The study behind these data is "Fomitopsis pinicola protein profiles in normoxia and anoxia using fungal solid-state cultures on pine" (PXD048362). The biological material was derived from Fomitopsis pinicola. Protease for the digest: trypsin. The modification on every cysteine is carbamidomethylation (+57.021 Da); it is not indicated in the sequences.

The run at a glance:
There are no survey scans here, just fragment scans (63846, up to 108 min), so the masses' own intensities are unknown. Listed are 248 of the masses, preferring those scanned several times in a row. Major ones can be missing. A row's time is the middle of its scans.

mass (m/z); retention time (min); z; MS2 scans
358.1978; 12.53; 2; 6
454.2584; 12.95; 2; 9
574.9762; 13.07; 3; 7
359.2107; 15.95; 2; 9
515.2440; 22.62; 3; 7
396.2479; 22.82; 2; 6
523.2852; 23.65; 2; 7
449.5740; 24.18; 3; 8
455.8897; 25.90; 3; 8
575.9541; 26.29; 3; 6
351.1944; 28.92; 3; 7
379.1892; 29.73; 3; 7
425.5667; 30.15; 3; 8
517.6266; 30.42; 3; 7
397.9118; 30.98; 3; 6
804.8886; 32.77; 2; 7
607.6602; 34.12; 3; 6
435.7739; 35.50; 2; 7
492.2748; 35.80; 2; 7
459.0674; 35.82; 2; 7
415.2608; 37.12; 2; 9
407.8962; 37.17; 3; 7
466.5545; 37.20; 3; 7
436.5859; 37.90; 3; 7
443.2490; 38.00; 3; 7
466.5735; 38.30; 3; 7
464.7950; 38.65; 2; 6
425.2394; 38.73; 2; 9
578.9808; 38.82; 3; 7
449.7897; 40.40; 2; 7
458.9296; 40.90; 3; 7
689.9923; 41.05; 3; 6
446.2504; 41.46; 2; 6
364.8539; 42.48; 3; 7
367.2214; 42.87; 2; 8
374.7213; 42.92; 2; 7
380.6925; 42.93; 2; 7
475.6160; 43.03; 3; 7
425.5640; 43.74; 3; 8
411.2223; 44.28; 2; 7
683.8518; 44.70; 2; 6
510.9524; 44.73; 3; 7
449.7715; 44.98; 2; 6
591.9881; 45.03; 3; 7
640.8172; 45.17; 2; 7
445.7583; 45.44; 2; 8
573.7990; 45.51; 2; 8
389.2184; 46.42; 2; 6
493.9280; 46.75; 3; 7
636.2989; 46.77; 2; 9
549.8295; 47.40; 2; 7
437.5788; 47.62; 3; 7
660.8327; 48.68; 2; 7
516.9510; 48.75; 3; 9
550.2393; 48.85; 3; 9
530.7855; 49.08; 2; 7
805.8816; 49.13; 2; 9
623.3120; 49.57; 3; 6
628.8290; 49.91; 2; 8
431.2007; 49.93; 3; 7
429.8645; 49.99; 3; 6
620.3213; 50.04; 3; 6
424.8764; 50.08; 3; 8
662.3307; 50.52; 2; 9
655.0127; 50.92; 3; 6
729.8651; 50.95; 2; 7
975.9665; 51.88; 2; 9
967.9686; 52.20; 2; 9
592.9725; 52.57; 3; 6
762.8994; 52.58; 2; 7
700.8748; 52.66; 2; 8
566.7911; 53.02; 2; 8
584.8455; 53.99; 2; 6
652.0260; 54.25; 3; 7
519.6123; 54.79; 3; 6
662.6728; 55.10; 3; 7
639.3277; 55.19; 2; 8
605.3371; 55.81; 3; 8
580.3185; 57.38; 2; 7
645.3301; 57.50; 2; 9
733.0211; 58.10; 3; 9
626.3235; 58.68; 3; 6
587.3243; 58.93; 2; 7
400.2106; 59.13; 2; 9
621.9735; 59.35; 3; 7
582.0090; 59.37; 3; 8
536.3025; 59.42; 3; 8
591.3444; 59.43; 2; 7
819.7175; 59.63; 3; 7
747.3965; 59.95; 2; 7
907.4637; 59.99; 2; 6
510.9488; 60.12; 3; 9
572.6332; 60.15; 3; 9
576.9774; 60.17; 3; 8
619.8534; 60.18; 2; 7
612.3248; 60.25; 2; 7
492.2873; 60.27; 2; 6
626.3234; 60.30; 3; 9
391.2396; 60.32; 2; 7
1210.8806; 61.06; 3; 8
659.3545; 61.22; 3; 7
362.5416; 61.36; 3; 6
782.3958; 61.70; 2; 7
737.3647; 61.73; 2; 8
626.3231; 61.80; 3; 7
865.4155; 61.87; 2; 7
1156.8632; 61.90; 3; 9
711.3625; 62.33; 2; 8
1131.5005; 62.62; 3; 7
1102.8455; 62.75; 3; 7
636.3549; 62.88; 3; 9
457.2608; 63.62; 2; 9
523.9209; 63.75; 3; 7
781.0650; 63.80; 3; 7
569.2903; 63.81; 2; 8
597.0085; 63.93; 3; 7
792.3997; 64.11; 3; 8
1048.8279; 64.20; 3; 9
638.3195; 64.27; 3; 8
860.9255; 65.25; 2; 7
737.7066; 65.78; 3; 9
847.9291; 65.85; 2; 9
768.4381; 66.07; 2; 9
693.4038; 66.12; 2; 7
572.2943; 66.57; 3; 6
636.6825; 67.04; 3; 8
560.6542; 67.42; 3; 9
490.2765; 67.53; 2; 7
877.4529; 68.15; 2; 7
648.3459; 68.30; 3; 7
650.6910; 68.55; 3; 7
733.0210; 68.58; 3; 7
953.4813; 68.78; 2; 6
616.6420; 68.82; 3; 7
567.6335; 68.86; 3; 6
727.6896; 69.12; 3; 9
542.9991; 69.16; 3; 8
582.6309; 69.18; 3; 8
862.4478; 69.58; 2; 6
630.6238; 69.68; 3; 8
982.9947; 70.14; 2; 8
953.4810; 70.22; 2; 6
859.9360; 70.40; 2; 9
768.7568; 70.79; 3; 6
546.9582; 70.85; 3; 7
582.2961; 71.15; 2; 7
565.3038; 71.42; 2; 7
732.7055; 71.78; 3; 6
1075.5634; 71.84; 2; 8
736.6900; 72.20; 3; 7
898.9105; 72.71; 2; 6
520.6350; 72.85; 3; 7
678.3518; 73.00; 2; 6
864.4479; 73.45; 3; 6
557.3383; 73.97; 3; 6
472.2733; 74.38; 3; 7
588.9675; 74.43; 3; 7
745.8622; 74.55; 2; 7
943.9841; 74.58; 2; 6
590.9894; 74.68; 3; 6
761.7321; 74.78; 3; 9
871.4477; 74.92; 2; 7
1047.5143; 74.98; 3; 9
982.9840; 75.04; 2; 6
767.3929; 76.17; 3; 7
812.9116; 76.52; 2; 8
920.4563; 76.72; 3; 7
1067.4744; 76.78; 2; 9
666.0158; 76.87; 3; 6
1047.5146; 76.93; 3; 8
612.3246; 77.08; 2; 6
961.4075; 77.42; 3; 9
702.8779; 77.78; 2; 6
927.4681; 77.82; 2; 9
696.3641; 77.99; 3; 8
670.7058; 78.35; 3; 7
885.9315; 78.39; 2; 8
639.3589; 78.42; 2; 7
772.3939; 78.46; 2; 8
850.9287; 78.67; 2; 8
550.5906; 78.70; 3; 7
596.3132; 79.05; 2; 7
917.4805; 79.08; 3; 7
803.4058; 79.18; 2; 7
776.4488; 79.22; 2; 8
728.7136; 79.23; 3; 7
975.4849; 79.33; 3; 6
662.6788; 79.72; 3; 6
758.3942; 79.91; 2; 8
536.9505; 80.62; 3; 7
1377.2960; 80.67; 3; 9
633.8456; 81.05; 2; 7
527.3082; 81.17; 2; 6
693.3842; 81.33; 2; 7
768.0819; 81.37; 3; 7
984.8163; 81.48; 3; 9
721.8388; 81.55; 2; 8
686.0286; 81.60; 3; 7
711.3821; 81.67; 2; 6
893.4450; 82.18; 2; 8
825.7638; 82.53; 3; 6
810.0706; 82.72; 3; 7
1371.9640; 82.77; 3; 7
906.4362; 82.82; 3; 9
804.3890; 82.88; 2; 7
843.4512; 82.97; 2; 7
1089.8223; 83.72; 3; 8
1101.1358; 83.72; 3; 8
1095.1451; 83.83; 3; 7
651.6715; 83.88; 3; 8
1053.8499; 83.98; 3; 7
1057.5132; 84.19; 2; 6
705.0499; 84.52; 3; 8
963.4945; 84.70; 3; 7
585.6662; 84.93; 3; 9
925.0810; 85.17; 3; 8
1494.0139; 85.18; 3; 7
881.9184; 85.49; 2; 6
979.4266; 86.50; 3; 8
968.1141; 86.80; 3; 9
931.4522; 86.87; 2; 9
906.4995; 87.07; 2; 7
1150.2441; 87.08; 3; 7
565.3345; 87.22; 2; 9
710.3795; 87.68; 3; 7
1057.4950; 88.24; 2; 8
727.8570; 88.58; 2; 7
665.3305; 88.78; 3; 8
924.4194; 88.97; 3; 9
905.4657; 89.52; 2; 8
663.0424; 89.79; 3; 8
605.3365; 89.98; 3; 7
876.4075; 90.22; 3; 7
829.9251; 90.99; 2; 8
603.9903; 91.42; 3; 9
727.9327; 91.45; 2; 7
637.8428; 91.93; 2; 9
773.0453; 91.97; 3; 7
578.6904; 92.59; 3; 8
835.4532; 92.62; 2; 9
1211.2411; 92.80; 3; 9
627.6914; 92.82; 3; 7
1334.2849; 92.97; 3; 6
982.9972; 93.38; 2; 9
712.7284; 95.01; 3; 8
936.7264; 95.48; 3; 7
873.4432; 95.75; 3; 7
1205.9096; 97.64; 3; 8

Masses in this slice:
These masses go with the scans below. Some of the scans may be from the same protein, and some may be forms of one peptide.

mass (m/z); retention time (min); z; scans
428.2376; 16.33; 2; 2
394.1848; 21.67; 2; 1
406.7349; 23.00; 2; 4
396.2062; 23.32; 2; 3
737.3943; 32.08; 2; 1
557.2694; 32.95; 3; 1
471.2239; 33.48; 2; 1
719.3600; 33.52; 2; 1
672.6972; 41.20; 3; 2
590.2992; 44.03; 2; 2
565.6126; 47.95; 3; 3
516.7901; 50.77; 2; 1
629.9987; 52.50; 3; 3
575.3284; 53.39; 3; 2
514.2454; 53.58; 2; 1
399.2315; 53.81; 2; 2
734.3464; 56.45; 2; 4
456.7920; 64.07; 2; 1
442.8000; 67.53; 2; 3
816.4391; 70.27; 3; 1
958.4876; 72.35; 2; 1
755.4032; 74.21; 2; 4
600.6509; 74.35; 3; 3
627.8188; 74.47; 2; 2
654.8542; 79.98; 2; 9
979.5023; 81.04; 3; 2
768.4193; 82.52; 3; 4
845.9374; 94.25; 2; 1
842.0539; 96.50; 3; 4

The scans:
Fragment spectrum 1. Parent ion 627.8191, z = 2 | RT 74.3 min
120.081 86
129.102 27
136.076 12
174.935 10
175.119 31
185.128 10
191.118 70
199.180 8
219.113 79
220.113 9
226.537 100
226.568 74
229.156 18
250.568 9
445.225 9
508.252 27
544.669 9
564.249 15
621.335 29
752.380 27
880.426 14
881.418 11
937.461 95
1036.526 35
Peptide call: AFVGQMLAFDR, 99%
Protein: Sm protein B (DAEQUDRAFT_744557, A0A165RH89, Daedalea quercina)
Assignments: y1 +R at 175.119; y4 +AFD at 508.252; y5 +L at 621.335; y6 +M at 752.380; y8 +GQ at 937.461; y9 +V at 1036.526; b2 +AF at 219.113; a2 at 191.118; int(LA) at 185.128; immonium F at 120.081

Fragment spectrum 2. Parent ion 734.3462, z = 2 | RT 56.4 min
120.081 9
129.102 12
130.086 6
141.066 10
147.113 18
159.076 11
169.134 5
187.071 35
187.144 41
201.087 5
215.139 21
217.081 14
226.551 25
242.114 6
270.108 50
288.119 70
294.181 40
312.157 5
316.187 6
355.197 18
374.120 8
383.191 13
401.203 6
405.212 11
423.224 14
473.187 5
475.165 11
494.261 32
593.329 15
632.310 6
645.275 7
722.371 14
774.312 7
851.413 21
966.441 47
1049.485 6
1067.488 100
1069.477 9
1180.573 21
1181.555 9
Peptide call: ADTLTDEEVAEFK, 99%
Protein: Septin-type G domain-containing protein (FOMPIDRAFT_1022136, S8FS06, Fomitopsis schrenkii)
Assignments: y1 +K at 147.113; y2 +F at 294.181; y3 +E at 423.224; y4 +A at 494.261; y5 +V at 593.329; y6 +E at 722.371; y7 +E at 851.413; y8 +D at 966.441; y9 +T at 1067.488; y10 +L at 1180.573; b2 +AD at 187.071; b3 +T at 288.119; b4 +L at 401.203; y1-H2O at 129.102; y1-NH3 at 130.086; y3-H2O at 405.212; y9-H2O at 1049.485; y11-H2O++ at 632.310; b3-H2O at 270.108; b4-H2O at 383.191; a2 at 159.076; int(TL-CO) at 187.144; int(AE) at 201.087; int(TL) at 215.139; int(DT) at 217.081; int(TLT) at 316.187; int(DEE) at 374.120; int(DEEV) at 473.187; int(TDEE) at 475.165; immonium F at 120.081

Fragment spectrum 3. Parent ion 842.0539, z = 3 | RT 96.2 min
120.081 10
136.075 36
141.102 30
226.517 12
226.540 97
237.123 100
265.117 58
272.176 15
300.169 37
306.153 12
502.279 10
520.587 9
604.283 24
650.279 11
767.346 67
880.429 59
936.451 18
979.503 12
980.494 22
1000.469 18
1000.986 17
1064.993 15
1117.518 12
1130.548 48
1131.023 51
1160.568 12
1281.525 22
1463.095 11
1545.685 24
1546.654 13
Peptide call: TYMEELREYTNDVLYENWR, 90%
Protein: Septin-type G domain-containing protein (FOMPIDRAFT_1022136, S8FS06, Fomitopsis schrenkii)
Assignments: y4 at 604.283; y5 +Y at 767.346; y6 +L at 880.429; y7 +V at 979.503; y15++ at 1000.469; y16++ +E at 1064.993; b2 +TY at 265.117; b10-NH3++ at 650.279; a2 at 237.123; immonium Y at 136.075

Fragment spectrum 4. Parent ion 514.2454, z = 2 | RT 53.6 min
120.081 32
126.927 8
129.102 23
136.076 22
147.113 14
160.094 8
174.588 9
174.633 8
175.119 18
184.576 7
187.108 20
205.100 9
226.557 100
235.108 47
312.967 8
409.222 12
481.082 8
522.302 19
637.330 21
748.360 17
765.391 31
Peptide call: DFQDLYAR, 99%
Protein: Dienelactone hydrolase domain-containing protein (FOMPIDRAFT_1113931, S8EH26, Fomitopsis schrenkii)
Assignments: y1 +R at 175.119; y3 +YA at 409.222; y4 +L at 522.302; y5 +D at 637.330; y6 +Q at 765.391; y6-NH3 at 748.360; a2 at 235.108; immonium F at 120.081; immonium Y at 136.076

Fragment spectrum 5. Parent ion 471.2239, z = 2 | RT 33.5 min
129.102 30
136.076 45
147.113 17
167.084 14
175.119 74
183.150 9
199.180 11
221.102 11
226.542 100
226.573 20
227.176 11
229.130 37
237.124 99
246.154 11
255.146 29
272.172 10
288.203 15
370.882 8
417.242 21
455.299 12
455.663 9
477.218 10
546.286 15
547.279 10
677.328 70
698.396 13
Peptide call: TYMEELR, 99%
Protein: Septin-type G domain-containing protein (FOMPIDRAFT_1022136, S8FS06, Fomitopsis schrenkii)
Assignments: y1 +R at 175.119; y2 +L at 288.203; y3 +E at 417.242; y4 +E at 546.286; y5 +M at 677.328; a2 at 237.124; immonium Y at 136.076

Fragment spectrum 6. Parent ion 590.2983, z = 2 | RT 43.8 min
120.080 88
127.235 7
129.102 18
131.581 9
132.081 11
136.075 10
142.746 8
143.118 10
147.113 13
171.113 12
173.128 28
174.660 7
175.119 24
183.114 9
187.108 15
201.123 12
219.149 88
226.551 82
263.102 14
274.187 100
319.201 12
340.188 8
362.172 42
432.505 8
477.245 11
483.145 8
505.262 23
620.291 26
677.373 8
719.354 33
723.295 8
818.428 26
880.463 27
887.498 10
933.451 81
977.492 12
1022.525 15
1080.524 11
Peptide call: VFDVVDGEATK, 99%
Protein: Uncharacterized protein (FOMPIDRAFT_1169708, S8DP92, Fomitopsis schrenkii)
Assignments: y1 +K at 147.113; y3 +AT at 319.201; y5 +GE at 505.262; y6 +D at 620.291; y7 +V at 719.354; y8 +V at 818.428; y9 +D at 933.451; y10 +F at 1080.524; b3 +VFD at 362.172; y1-H2O at 129.102; a2 at 219.149; int(FD) at 263.102; immonium F at 120.080

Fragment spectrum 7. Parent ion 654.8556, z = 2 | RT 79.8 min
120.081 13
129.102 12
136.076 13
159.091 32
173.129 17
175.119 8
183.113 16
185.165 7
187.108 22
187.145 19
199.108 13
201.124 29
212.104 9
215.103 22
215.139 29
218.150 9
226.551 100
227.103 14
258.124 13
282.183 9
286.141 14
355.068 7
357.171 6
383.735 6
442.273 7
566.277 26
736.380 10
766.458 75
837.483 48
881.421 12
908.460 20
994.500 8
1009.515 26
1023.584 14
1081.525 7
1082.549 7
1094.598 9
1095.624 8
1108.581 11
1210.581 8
Peptide call: DVAWAPNIGLPR, 99%
Protein: Uncharacterized protein (FOMPIDRAFT_1169708, S8DP92, Fomitopsis schrenkii)
Assignments: y1 +R at 175.119; y4 +GLP at 442.273; y7 +PNI at 766.458; y7++ at 383.735; y8 +A at 837.483; y9 +W at 1023.584; y10 +A at 1094.598; b2 +DV at 215.103; b3 +A at 286.141; a2 at 187.108; immonium W at 159.091

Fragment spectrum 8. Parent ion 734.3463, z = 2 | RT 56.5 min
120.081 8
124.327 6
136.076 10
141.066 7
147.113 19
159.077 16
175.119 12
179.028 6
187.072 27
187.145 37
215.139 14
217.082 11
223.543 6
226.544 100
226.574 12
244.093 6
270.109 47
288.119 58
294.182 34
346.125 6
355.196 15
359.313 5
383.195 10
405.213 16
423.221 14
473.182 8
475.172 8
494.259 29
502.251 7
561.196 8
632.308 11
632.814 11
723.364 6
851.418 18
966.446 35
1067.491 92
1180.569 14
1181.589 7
Same precursor as scan 2 and at about the same time. Shared peaks include scan 2's y1, y2, y3, y4, y7, y8, y9 and y10.
Peptide call: ADTLTDEEVAEFK, 99%
Protein: Septin-type G domain-containing protein (FOMPIDRAFT_1022136, S8FS06, Fomitopsis schrenkii)
Assignments: y1 +K at 147.113; y2 +F at 294.182; y3 +E at 423.221; y4 +A at 494.259; y7 +EEV at 851.418; y8 +D at 966.446; y9 +T at 1067.491; y10 +L at 1180.569; b2 +AD at 187.072; b3 +T at 288.119; b5 +LT at 502.251; y3-H2O at 405.213; y11-H2O++ at 632.308; b3-H2O at 270.109; b4-H2O at 383.195; a2 at 159.077; int(TL-CO) at 187.145; int(TL) at 215.139; int(DT) at 217.082; int(TDE) at 346.125; immonium F at 120.081; y11-H2O++ M+1 at 632.814

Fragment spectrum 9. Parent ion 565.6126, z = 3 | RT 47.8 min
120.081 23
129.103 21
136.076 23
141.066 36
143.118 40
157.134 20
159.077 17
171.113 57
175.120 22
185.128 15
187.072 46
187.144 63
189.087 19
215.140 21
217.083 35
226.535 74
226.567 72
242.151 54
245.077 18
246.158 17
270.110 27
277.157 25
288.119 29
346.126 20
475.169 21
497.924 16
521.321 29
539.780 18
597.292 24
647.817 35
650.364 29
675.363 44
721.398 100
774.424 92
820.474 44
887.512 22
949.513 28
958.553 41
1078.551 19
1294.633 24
Against scan 8, the neutral mass is about 227.14 Da heavier. Shared peaks include scan 8's b2 and b3. Shifted by that mass: that scan's y2 to 521.321 (y4 here), y3 to 650.364 (y5 here), y4 to 721.398 (y6 here), y7 to 1078.551 (y9 here), y9 to 1294.633 (y11 here).
Peptide call: ADTLTDEEVAEFKAR, 99%
Protein: Septin-type G domain-containing protein (FOMPIDRAFT_1022136, S8FS06, Fomitopsis schrenkii)
Assignments: y1 +R at 175.120; y2 +A at 246.158; y4 +FK at 521.321; y5 +E at 650.364; y6 +A at 721.398; y7 +V at 820.474; y8 +E at 949.513; y9 +E at 1078.551; y9++ at 539.780; y10++ +D at 597.292; y11 +T at 1294.633; y11++ at 647.817; b2 +AD at 187.072; b3 +T at 288.119; b3-H2O at 270.110; a2 at 159.077; int(TDE) at 346.126; int(TDEE) at 475.169; immonium F at 120.081
Another precursor seems to contribute: VAAIVQQFPR, 2+, precursor 564.83. Ions: b2 at 171.113; b3 at 242.151; y5 at 675.363; y6 at 774.424; y7 at 887.512; y8 at 958.553

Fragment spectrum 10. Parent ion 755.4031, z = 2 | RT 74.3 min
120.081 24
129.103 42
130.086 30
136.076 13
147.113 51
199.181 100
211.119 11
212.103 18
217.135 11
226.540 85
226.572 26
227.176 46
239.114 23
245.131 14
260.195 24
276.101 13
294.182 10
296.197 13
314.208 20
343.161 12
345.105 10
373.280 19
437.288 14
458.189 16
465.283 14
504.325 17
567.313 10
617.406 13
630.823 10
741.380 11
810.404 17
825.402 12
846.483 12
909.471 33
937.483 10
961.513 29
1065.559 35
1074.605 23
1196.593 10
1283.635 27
Peptide call: LLSMGVVQDSSVFK, 99%
Protein: Septin-type G domain-containing protein (FOMPIDRAFT_1022136, S8FS06, Fomitopsis schrenkii)
Assignments: y1 +K at 147.113; y2 +F at 294.182; y5 +SSV at 567.313; y7 +QD at 810.404; y8 +V at 909.471; y10 +GV at 1065.559; y11 +M at 1196.593; y12 +S at 1283.635; b2 +LL at 227.176; b3 +S at 314.208; y1-H2O at 129.103; y1-NH3 at 130.086; b3-H2O at 296.197; a2 at 199.181; int(SMG) at 276.101; int(VQD) at 343.161; immonium F at 120.081

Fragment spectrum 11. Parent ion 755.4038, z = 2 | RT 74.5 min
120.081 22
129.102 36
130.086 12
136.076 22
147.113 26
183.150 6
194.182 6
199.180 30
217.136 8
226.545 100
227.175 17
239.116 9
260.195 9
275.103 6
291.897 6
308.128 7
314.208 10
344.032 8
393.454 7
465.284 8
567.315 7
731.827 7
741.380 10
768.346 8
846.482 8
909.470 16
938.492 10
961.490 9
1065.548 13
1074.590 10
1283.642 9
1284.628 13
The same precursor as scan 10 and at about the same time. The peaks in common include scan 10's b2, b3, y1, y5, y8 and y12.
Peptide call: LLSMGVVQDSSVFK, 90%
Protein: Septin-type G domain-containing protein (FOMPIDRAFT_1022136, S8FS06, Fomitopsis schrenkii)
Assignments: y1 +K at 147.113; y5 at 567.315; y8 +VQD at 909.470; y12 at 1283.642; b2 +LL at 227.175; b3 +S at 314.208; y1-H2O at 129.102; y1-NH3 at 130.086; a2 at 199.180; immonium F at 120.081

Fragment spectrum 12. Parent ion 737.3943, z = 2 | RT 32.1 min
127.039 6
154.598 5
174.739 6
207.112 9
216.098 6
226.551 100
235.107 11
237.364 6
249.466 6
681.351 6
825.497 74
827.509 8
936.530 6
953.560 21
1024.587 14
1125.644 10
Peptide call: AYNTAQPVAQGVVR, 90%
Protein: Transcription factor hoxa13 (FOMPIDRAFT_98017, S8E8K5, Fomitopsis schrenkii)
Assignments: y8 at 825.497; y9 +Q at 953.560; y10 +A at 1024.587; y11 +T at 1125.644; b2 +AY at 235.107; y9-NH3 at 936.530; a2 at 207.112; int(NT) at 216.098

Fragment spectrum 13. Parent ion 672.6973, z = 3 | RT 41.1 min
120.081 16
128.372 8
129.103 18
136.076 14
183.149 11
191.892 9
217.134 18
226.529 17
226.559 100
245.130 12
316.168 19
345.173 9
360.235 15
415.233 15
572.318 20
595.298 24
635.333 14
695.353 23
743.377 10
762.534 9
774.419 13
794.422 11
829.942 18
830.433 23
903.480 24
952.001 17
Peptide call: IPFAVVGSDKEVTTPDGRK, 90%
Protein: Septin-type G domain-containing protein (FOMPIDRAFT_1022136, S8FS06, Fomitopsis schrenkii)
Assignments: y3 +GRK at 360.235; y5 +PD at 572.318; y7 +TT at 774.419; y13++ at 695.353; y15++ +VV at 794.422; y16++ +A at 829.942; y17++ +F at 903.480; y18++ +P at 952.001; y1-H2O at 129.103; a2 at 183.149; int(PFA) at 316.168; int(PFAV) at 415.233; immonium F at 120.081

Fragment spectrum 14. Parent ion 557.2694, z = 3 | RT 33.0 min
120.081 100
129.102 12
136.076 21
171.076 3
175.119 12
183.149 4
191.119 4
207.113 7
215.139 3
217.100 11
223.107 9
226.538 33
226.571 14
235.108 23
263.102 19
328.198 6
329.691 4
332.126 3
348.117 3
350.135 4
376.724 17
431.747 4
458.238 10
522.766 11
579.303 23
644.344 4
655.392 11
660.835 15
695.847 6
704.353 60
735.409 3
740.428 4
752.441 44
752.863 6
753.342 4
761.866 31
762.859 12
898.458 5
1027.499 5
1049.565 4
Peptide call: FDSYLEQENRVNR, 99%
Protein: Septin-type G domain-containing protein (FOMPIDRAFT_1022136, S8FS06, Fomitopsis schrenkii)
Assignments: y1 +R at 175.119; y5++ at 329.691; y7++ +QE at 458.238; y8++ +E at 522.766; y9++ +L at 579.303; y10++ +Y at 660.835; y11++ +S at 704.353; y12++ +D at 761.866; b2 +FD at 263.102; b3 +S at 350.135; y8-NH3 at 1027.499; y12-H2O++ at 752.863; b3-H2O at 332.126; a2 at 235.108; immonium F at 120.081; immonium Y at 136.076

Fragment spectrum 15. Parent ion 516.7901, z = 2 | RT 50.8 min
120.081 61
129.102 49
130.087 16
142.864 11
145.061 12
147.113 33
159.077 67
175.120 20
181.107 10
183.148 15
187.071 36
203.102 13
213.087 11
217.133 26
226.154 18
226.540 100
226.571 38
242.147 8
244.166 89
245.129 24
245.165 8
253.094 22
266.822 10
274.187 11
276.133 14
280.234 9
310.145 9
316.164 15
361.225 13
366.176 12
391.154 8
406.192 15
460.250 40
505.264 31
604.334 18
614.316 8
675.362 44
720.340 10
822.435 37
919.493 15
Peptide call: IPFAVVGSDK, 99%
Protein: Septin-type G domain-containing protein (FOMPIDRAFT_1022136, S8FS06, Fomitopsis schrenkii)
Assignments: y1 +K at 147.113; y4 +GSD at 406.192; y5 +V at 505.264; y6 +V at 604.334; y7 +A at 675.362; y8 +F at 822.435; y9 +P at 919.493; y9++ at 460.250; y1-H2O at 129.102; y1-NH3 at 130.087; a2 at 183.148; int(PFA) at 316.164; immonium F at 120.081

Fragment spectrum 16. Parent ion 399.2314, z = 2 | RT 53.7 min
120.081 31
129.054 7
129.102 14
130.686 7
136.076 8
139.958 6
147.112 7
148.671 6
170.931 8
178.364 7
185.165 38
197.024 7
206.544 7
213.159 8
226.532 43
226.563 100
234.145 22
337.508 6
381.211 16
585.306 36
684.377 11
Peptide call: LVGFFSK, 85%
Protein: Dienelactone hydrolase domain-containing protein (FOMPIDRAFT_1113931, S8EH26, Fomitopsis schrenkii)
Assignments: y1 +K at 147.112; y2 +S at 234.145; y3 +F at 381.211; y5 +GF at 585.306; y6 +V at 684.377; b2 +LV at 213.159; y1-H2O at 129.102; a2 at 185.165; immonium F at 120.081

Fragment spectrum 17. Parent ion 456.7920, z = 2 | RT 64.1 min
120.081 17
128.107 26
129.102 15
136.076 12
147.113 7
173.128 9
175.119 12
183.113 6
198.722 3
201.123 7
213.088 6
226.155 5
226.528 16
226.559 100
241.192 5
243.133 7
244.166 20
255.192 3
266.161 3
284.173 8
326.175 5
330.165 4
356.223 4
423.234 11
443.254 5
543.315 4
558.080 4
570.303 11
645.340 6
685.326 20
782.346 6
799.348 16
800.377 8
Peptide call: LSLELIPK, 75%
Protein: RCC1/BLIP-II protein (FOMPIDRAFT_1049961, S8E631, Fomitopsis schrenkii), if the peptide is right
Assignments: y1 +K at 147.113; y2 +P at 244.166; b2 +LS at 201.123; b4 +LE at 443.254; y1-H2O at 129.102; y2-H2O at 226.155; b2-H2O at 183.113; a2 at 173.128

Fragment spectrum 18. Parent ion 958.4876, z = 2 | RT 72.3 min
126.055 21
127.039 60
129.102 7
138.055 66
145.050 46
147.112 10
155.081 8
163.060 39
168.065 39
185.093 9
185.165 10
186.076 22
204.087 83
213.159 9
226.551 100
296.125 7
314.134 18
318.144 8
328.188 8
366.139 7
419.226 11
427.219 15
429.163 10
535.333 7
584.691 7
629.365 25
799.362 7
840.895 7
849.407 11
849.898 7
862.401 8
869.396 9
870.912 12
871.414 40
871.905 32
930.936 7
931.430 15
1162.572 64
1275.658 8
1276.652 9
Peptide call: VLDPSELPSDQEAGIAFK, 90%
Protein: FAD dependent oxidoreductase domain-containing protein (FOMPIDRAFT_1022029, S8G0B1, Fomitopsis schrenkii)
Assignments: y1 +K at 147.112; y11 at 1162.572; y12 +L at 1275.658; b2 +VL at 213.159; b3 +D at 328.188; y1-H2O at 129.102; a2 at 185.165; y12 M+1 at 1276.652

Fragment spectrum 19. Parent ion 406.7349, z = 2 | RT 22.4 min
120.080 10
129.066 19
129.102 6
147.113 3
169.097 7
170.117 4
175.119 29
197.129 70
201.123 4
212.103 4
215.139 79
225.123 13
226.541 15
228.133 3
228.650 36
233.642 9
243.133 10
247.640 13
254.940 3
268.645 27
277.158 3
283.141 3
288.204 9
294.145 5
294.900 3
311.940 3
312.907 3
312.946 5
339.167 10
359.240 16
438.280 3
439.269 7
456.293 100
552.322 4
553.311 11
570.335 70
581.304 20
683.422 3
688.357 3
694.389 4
Peptide call: EINPAIR, 95%; or ELNPAIR, 5%
Protein: Septin-type G domain-containing protein (FOMPIDRAFT_1022136, S8FS06, Fomitopsis schrenkii)
Assignments for the leading candidate: y1 +R at 175.119; y2 +I at 288.204; y3 +A at 359.240; y4 +P at 456.293; y4++ at 228.650; y5 +N at 570.335; y6 +I at 683.422; b2 +EI at 243.133; y4-H2O at 438.280; y4-NH3 at 439.269; y5-NH3 at 553.311; y5-NH3++ at 277.158; b2-H2O at 225.123; b3-H2O at 339.167; a2 at 215.139; int(PA) at 169.097; int(NP) at 212.103; int(IN) at 228.133; int(NPA) at 283.141

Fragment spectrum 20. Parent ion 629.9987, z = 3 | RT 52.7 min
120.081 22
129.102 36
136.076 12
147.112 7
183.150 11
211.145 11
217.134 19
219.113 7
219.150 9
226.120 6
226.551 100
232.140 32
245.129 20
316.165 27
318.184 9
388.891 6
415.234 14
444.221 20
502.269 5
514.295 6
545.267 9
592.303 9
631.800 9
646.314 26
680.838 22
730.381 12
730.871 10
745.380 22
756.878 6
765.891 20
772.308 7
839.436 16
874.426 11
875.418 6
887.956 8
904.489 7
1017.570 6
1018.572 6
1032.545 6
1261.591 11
Relative to scan 13, the neutral mass is about 128.10 Da lighter. Moved by the same mass, divided by the ion's charge: scan 13's y3 to 232.140 (y2 here), y5 to 444.221 (y4 here), y7 to 646.314 (y6 here), y15++ to 730.381 (y14++ here), y16++ to 765.891 (y15++ here).
Peptide call: IPFAVVGSDKEVTTPDGR, 99%
Protein: Septin-type G domain-containing protein (FOMPIDRAFT_1022136, S8FS06, Fomitopsis schrenkii)
Assignments: y2 +GR at 232.140; y4 +PD at 444.221; y5 +T at 545.267; y6 +T at 646.314; y7 +V at 745.380; y8 +E at 874.426; y12 at 1261.591; y13++ +V at 680.838; y14++ +V at 730.381; y15++ +A at 765.891; y16++ +F at 839.436; y17++ +P at 887.956; y17+++ at 592.303; b2 +IP at 211.145; y15-H2O++ at 756.878; a2 at 183.150; int(PF-CO) at 217.134; int(FA) at 219.113; int(PF) at 245.129; int(PFA) at 316.165; int(FAV) at 318.184; int(PFAV) at 415.234; immonium F at 120.081

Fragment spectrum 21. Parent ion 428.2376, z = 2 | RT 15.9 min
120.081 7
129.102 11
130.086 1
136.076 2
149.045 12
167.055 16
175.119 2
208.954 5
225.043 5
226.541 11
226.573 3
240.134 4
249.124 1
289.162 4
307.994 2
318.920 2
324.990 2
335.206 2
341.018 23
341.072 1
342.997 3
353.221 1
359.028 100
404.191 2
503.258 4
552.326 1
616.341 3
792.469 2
Peptide call: (-17.03)-QKIVDNR, 90%
Protein: Septin-type G domain-containing protein (FOMPIDRAFT_1022136, S8FS06, Fomitopsis schrenkii)
Assignments: y1 +R at 175.119; y2 +N at 289.162; y3 +D at 404.191; y4 +V at 503.258; y5 +I at 616.341; b2 +(-17.03)-QK at 240.134; b3 +I at 353.221; b3-H2O at 335.206

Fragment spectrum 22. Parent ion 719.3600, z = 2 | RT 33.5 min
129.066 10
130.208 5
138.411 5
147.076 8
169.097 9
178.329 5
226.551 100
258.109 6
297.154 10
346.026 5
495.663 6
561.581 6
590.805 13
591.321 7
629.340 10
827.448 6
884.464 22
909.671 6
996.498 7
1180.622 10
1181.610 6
Peptide call: EQPAQGPTPAGWAK, 90%
Protein: Uncharacterized protein (FOMPIDRAFT_1169708, S8DP92, Fomitopsis schrenkii)
Assignments: y6 at 629.340; y8 +PT at 827.448; y9 +G at 884.464; y12 +PAQ at 1180.622; y12++ at 590.805; b2 +EQ at 258.109; int(QPA) at 297.154

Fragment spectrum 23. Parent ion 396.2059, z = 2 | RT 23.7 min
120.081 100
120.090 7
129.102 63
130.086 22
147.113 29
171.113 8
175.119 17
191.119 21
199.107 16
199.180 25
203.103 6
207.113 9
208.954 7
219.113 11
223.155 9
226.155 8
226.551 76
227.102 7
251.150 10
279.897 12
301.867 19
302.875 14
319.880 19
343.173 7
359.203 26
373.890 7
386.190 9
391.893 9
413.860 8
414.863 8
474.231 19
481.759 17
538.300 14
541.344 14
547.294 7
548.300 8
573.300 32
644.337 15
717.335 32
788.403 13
Peptide call: FAVDSPR, 99%
Protein: dolichyl-phosphate beta-glucosyltransferase (FOMPIDRAFT_159820, S8FNV5, Fomitopsis schrenkii)
Assignments: y1 +R at 175.119; y3 +SP at 359.203; y4 +D at 474.231; y5 +V at 573.300; y6 +A at 644.337; b2 +FA at 219.113; a2 at 191.119; immonium F at 120.081

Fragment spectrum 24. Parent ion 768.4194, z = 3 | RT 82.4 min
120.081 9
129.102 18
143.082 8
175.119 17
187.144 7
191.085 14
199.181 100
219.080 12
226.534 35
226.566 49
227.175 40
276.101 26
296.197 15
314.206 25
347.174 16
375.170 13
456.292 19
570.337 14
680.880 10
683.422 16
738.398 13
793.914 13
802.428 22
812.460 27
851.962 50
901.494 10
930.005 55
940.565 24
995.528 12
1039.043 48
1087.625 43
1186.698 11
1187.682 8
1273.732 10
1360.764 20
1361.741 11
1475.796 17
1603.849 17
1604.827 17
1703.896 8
Against scan 11, this peptide measures about 793.44 Da heavier. Shared peaks include scan 11's b2 and b3. Shifted by that mass: that scan's y1 to 940.565 (y8 here), y5 to 1360.764 (y12 here).
Peptide call: LLSMGVVQDSSVFKEINPAIR, 99%
Protein: Septin-type G domain-containing protein (FOMPIDRAFT_1022136, S8FS06, Fomitopsis schrenkii)
Assignments: y1 +R at 175.119; y4 +PAI at 456.292; y5 +N at 570.337; y6 +I at 683.422; y7 +E at 812.460; y8 +K at 940.565; y9 +F at 1087.625; y10 +V at 1186.698; y11 +S at 1273.732; y12 +S at 1360.764; y12++ at 680.880; y13 +D at 1475.796; y13++ at 738.398; y14 +Q at 1603.849; y14++ at 802.428; y15++ +V at 851.962; y16++ +V at 901.494; y17++ +G at 930.005; y18++ +M at 995.528; y19++ +S at 1039.043; b2 +LL at 227.175; b3 +S at 314.206; y14-NH3++ at 793.914; b3-H2O at 296.197; a2 at 199.181; int(SM-CO) at 191.085; int(SM) at 219.080; int(SMG) at 276.101; int(SMGV) at 375.170; immonium F at 120.081

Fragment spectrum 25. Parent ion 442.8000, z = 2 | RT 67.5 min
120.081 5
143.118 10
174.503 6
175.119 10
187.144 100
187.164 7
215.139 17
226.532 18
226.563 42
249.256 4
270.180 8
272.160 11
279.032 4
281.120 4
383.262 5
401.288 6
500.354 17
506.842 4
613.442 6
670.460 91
Peptide call: TLGLVILR, 99%
Protein: Sm protein B (DAEQUDRAFT_744557, A0A165RH89, Daedalea quercina)
Assignments: y1 +R at 175.119; y3 +IL at 401.288; y4 +V at 500.354; y5 +L at 613.442; y6 +G at 670.460; b2 +TL at 215.139; b3 +G at 272.160; a2 at 187.144; int(GLV) at 270.180; int(LGLV) at 383.262

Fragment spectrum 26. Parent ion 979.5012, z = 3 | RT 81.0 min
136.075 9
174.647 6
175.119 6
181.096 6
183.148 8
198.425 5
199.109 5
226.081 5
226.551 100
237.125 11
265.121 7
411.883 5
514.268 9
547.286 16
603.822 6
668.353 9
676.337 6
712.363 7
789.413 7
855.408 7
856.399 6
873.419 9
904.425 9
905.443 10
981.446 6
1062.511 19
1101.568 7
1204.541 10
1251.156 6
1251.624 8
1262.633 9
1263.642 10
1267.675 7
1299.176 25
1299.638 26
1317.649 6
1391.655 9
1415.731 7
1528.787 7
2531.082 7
Peptide call: EPLPPSAERPSTVAIESISADIEESGVR, 90%
Protein: Septin-type G domain-containing protein (FOMPIDRAFT_1022136, S8FS06, Fomitopsis schrenkii)
Assignments: y1 +R at 175.119; y5 at 547.286; y6 +E at 676.337; y7 +I at 789.413; y8 +D at 904.425; y10 +SA at 1062.511; y13 +ESI at 1391.655; y25++ at 1299.176; b12 at 1262.633; b14-NH3 at 1415.731; b15-NH3 at 1528.787; b24-NH3++ at 1251.624; a2 at 199.109; b12 M+1 at 1263.642

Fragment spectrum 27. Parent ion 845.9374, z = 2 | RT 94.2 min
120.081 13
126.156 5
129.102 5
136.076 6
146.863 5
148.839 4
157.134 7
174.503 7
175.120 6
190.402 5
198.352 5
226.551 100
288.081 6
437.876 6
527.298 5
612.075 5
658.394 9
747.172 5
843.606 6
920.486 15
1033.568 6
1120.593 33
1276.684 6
Peptide call: ALDDGVSLFDIELQR, 90%
Protein: Ser-Thr-rich glycosyl-phosphatidyl-inositol-anchored membrane family-domain-containing protein (FOMPIDRAFT_1023988, S8FEU7, Fomitopsis schrenkii)
Assignments: y1 +R at 175.120; y5 at 658.394; y7 +FD at 920.486; y8 +L at 1033.568; y9 +S at 1120.593; y11 +GV at 1276.684; y4-H2O at 527.298; a2 at 157.134; int(DDG) at 288.081; immonium F at 120.081

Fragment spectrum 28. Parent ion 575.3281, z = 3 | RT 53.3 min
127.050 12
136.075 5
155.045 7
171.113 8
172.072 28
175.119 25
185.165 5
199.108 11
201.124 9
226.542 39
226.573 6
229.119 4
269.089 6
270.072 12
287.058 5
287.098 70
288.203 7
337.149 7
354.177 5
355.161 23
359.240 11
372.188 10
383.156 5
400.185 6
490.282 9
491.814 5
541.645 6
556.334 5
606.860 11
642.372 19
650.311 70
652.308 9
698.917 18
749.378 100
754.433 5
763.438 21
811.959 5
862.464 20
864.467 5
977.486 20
Peptide call: TPELATEVTLQPIRR, 99%
Protein: Uroporphyrinogen decarboxylase (FOMPIDRAFT_1028863, S8EDV0, Fomitopsis schrenkii)
Assignments: y1 +R at 175.119; y8++ at 491.814; y9++ +E at 556.334; y10++ +T at 606.860; y11++ +A at 642.372; y12++ +L at 698.917; y13++ +E at 763.438; y14++ +P at 811.959; y14+++ at 541.645; b2 +TP at 199.108; y13-H2O++ at 754.433; a2 at 171.113
Another precursor seems to contribute: GNDIVCMAIR, 2+, precursor 574.78. Ions: b2 at 172.072; b3 at 287.098; y2 at 288.203; y3 at 359.240; b4 at 400.185; y4 at 490.282; y5 at 650.311; y6 at 749.378; y7 at 862.464; y8 at 977.486

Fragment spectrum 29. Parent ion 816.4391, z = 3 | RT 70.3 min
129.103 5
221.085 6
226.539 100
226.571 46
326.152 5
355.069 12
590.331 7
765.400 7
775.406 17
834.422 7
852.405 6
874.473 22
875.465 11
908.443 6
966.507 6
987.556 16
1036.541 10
Peptide call: VHSLGEAASLAGPNGVLVNATGLGSR, 90%
Protein: FAD dependent oxidoreductase domain-containing protein (FOMPIDRAFT_1022029, S8G0B1, Fomitopsis schrenkii)
Assignments: y6 at 590.331; y8 +NA at 775.406; y9 +V at 874.473; y10 +L at 987.556; b11 at 1036.541

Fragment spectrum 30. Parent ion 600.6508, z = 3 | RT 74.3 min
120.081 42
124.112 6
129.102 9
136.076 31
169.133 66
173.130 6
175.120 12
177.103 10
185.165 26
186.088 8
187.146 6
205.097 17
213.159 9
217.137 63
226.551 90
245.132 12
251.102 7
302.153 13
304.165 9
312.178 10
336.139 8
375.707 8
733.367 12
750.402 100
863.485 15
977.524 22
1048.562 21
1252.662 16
Peptide call: LMGFVGFANLPNQVHR, 99%
Protein: Septin-type G domain-containing protein (FOMPIDRAFT_1022136, S8FS06, Fomitopsis schrenkii)
Assignments: y1 +R at 175.120; y2 +H at 312.178; y6 at 750.402; y6++ at 375.707; y7 +L at 863.485; y8 +N at 977.524; y9 +A at 1048.562; y11 +GF at 1252.662; b2 +LM at 245.132; b3 +G at 302.153; y6-NH3 at 733.367; a2 at 217.137; int(GF-CO) at 177.103; int(AN) at 186.088; int(GF) at 205.097; int(GFV) at 304.165; int(MGF) at 336.139; immonium F at 120.081

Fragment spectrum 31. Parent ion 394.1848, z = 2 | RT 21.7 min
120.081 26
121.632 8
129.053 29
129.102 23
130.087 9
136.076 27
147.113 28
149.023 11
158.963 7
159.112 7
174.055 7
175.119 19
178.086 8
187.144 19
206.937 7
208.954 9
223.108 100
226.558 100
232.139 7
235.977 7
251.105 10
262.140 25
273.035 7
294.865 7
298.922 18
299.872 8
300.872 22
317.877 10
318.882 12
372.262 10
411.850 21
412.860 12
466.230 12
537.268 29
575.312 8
Peptide call: SYAGFDK, 95%
Protein: Dienelactone hydrolase domain-containing protein (FOMPIDRAFT_1113931, S8EH26, Fomitopsis schrenkii)
Assignments: y1 +K at 147.113; y2 +D at 262.140; y4 +GF at 466.230; y5 +A at 537.268; b2 +SY at 251.105; y1-H2O at 129.102; y1-NH3 at 130.087; a2 at 223.108; immonium F at 120.081; immonium Y at 136.076

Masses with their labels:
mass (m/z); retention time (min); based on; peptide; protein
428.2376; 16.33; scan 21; (-17.03)-QKIVDNR; Septin-type G domain-containing protein (S8FS06)
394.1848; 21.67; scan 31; SYAGFDK; Dienelactone hydrolase domain-containing protein (S8EH26)
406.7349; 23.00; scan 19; EINPAIR; Septin-type G domain-containing protein (S8FS06)
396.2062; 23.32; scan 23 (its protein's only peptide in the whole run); FAVDSPR; dolichyl-phosphate beta-glucosyltransferase (S8FNV5) (rests on one peptide)
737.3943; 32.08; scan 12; AYNTAQPVAQGVVR; Transcription factor hoxa13 (S8E8K5)
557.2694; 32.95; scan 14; FDSYLEQENRVNR; Septin-type G domain-containing protein (S8FS06)
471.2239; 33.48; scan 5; TYMEELR; Septin-type G domain-containing protein (S8FS06)
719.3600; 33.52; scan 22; EQPAQGPTPAGWAK; Uncharacterized protein (S8DP92)
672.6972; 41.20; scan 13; IPFAVVGSDKEVTTPDGRK; Septin-type G domain-containing protein (S8FS06)
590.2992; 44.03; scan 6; VFDVVDGEATK; Uncharacterized protein (S8DP92)
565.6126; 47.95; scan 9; ADTLTDEEVAEFKAR; Septin-type G domain-containing protein (S8FS06)
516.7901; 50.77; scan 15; IPFAVVGSDK; Septin-type G domain-containing protein (S8FS06)
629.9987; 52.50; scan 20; IPFAVVGSDKEVTTPDGR; Septin-type G domain-containing protein (S8FS06)
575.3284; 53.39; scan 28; TPELATEVTLQPIRR; Uroporphyrinogen decarboxylase (S8EDV0)
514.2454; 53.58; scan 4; DFQDLYAR; Dienelactone hydrolase domain-containing protein (S8EH26)
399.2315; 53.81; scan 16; LVGFFSK; Dienelactone hydrolase domain-containing protein (S8EH26)
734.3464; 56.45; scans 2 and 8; ADTLTDEEVAEFK; Septin-type G domain-containing protein (S8FS06)
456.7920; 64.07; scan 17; LSLELIPK (uncertain); RCC1/BLIP-II protein (S8E631), if the peptide is right
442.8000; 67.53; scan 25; TLGLVILR; Sm protein B (A0A165RH89)
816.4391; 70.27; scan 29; VHSLGEAASLAGPNGVLVNATGLGSR; FAD dependent oxidoreductase domain-containing protein (S8G0B1)
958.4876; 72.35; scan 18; VLDPSELPSDQEAGIAFK; FAD dependent oxidoreductase domain-containing protein (S8G0B1)
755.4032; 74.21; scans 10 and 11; LLSMGVVQDSSVFK; Septin-type G domain-containing protein (S8FS06)
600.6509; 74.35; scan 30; LMGFVGFANLPNQVHR; Septin-type G domain-containing protein (S8FS06)
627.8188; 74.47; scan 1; AFVGQMLAFDR; Sm protein B (A0A165RH89)
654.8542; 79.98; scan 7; DVAWAPNIGLPR; Uncharacterized protein (S8DP92)
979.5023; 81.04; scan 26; EPLPPSAERPSTVAIESISADIEESGVR; Septin-type G domain-containing protein (S8FS06)
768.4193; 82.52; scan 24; LLSMGVVQDSSVFKEINPAIR; Septin-type G domain-containing protein (S8FS06)
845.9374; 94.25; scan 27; ALDDGVSLFDIELQR; Ser-Thr-rich glycosyl-phosphatidyl-inositol-anchored membrane family-domain-containing protein (S8FEU7)
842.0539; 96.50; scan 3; TYMEELREYTNDVLYENWR; Septin-type G domain-containing protein (S8FS06)

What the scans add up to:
- Scans 1 and 25: 2 peptides of Sm protein B (DAEQUDRAFT_744557, A0A165RH89, Daedalea quercina). These scans cover residues 28-38 and 73-80 of its 181 residues.
- Scans 2, 3, 5, 8, 9, 10, 11, 13, 14, 15, 19, 20, 21, 24, 26 and 30: 14 peptides of Septin-type G domain-containing protein (FOMPIDRAFT_1022136, S8FS06, Fomitopsis schrenkii). These scans cover residues 46-61, 99-126, 158-177, 216-230, 266-284, 315-333 and 337-357 of its 448 residues.
- Scans 4, 16 and 31: 3 peptides of Dienelactone hydrolase domain-containing protein (FOMPIDRAFT_1113931, S8EH26, Fomitopsis schrenkii). These scans cover residues 30-36 and 244-258 of its 265 residues.
- Scans 6, 7 and 22: 3 peptides of Uncharacterized protein (FOMPIDRAFT_1169708, S8DP92, Fomitopsis schrenkii). These scans cover residues 25-35, 76-89 and 219-230 of its 323 residues.
- Scans 18 and 29: 2 peptides of FAD dependent oxidoreductase domain-containing protein (FOMPIDRAFT_1022029, S8G0B1, Fomitopsis schrenkii). These scans cover residues 124-141 and 170-195 of its 367 residues.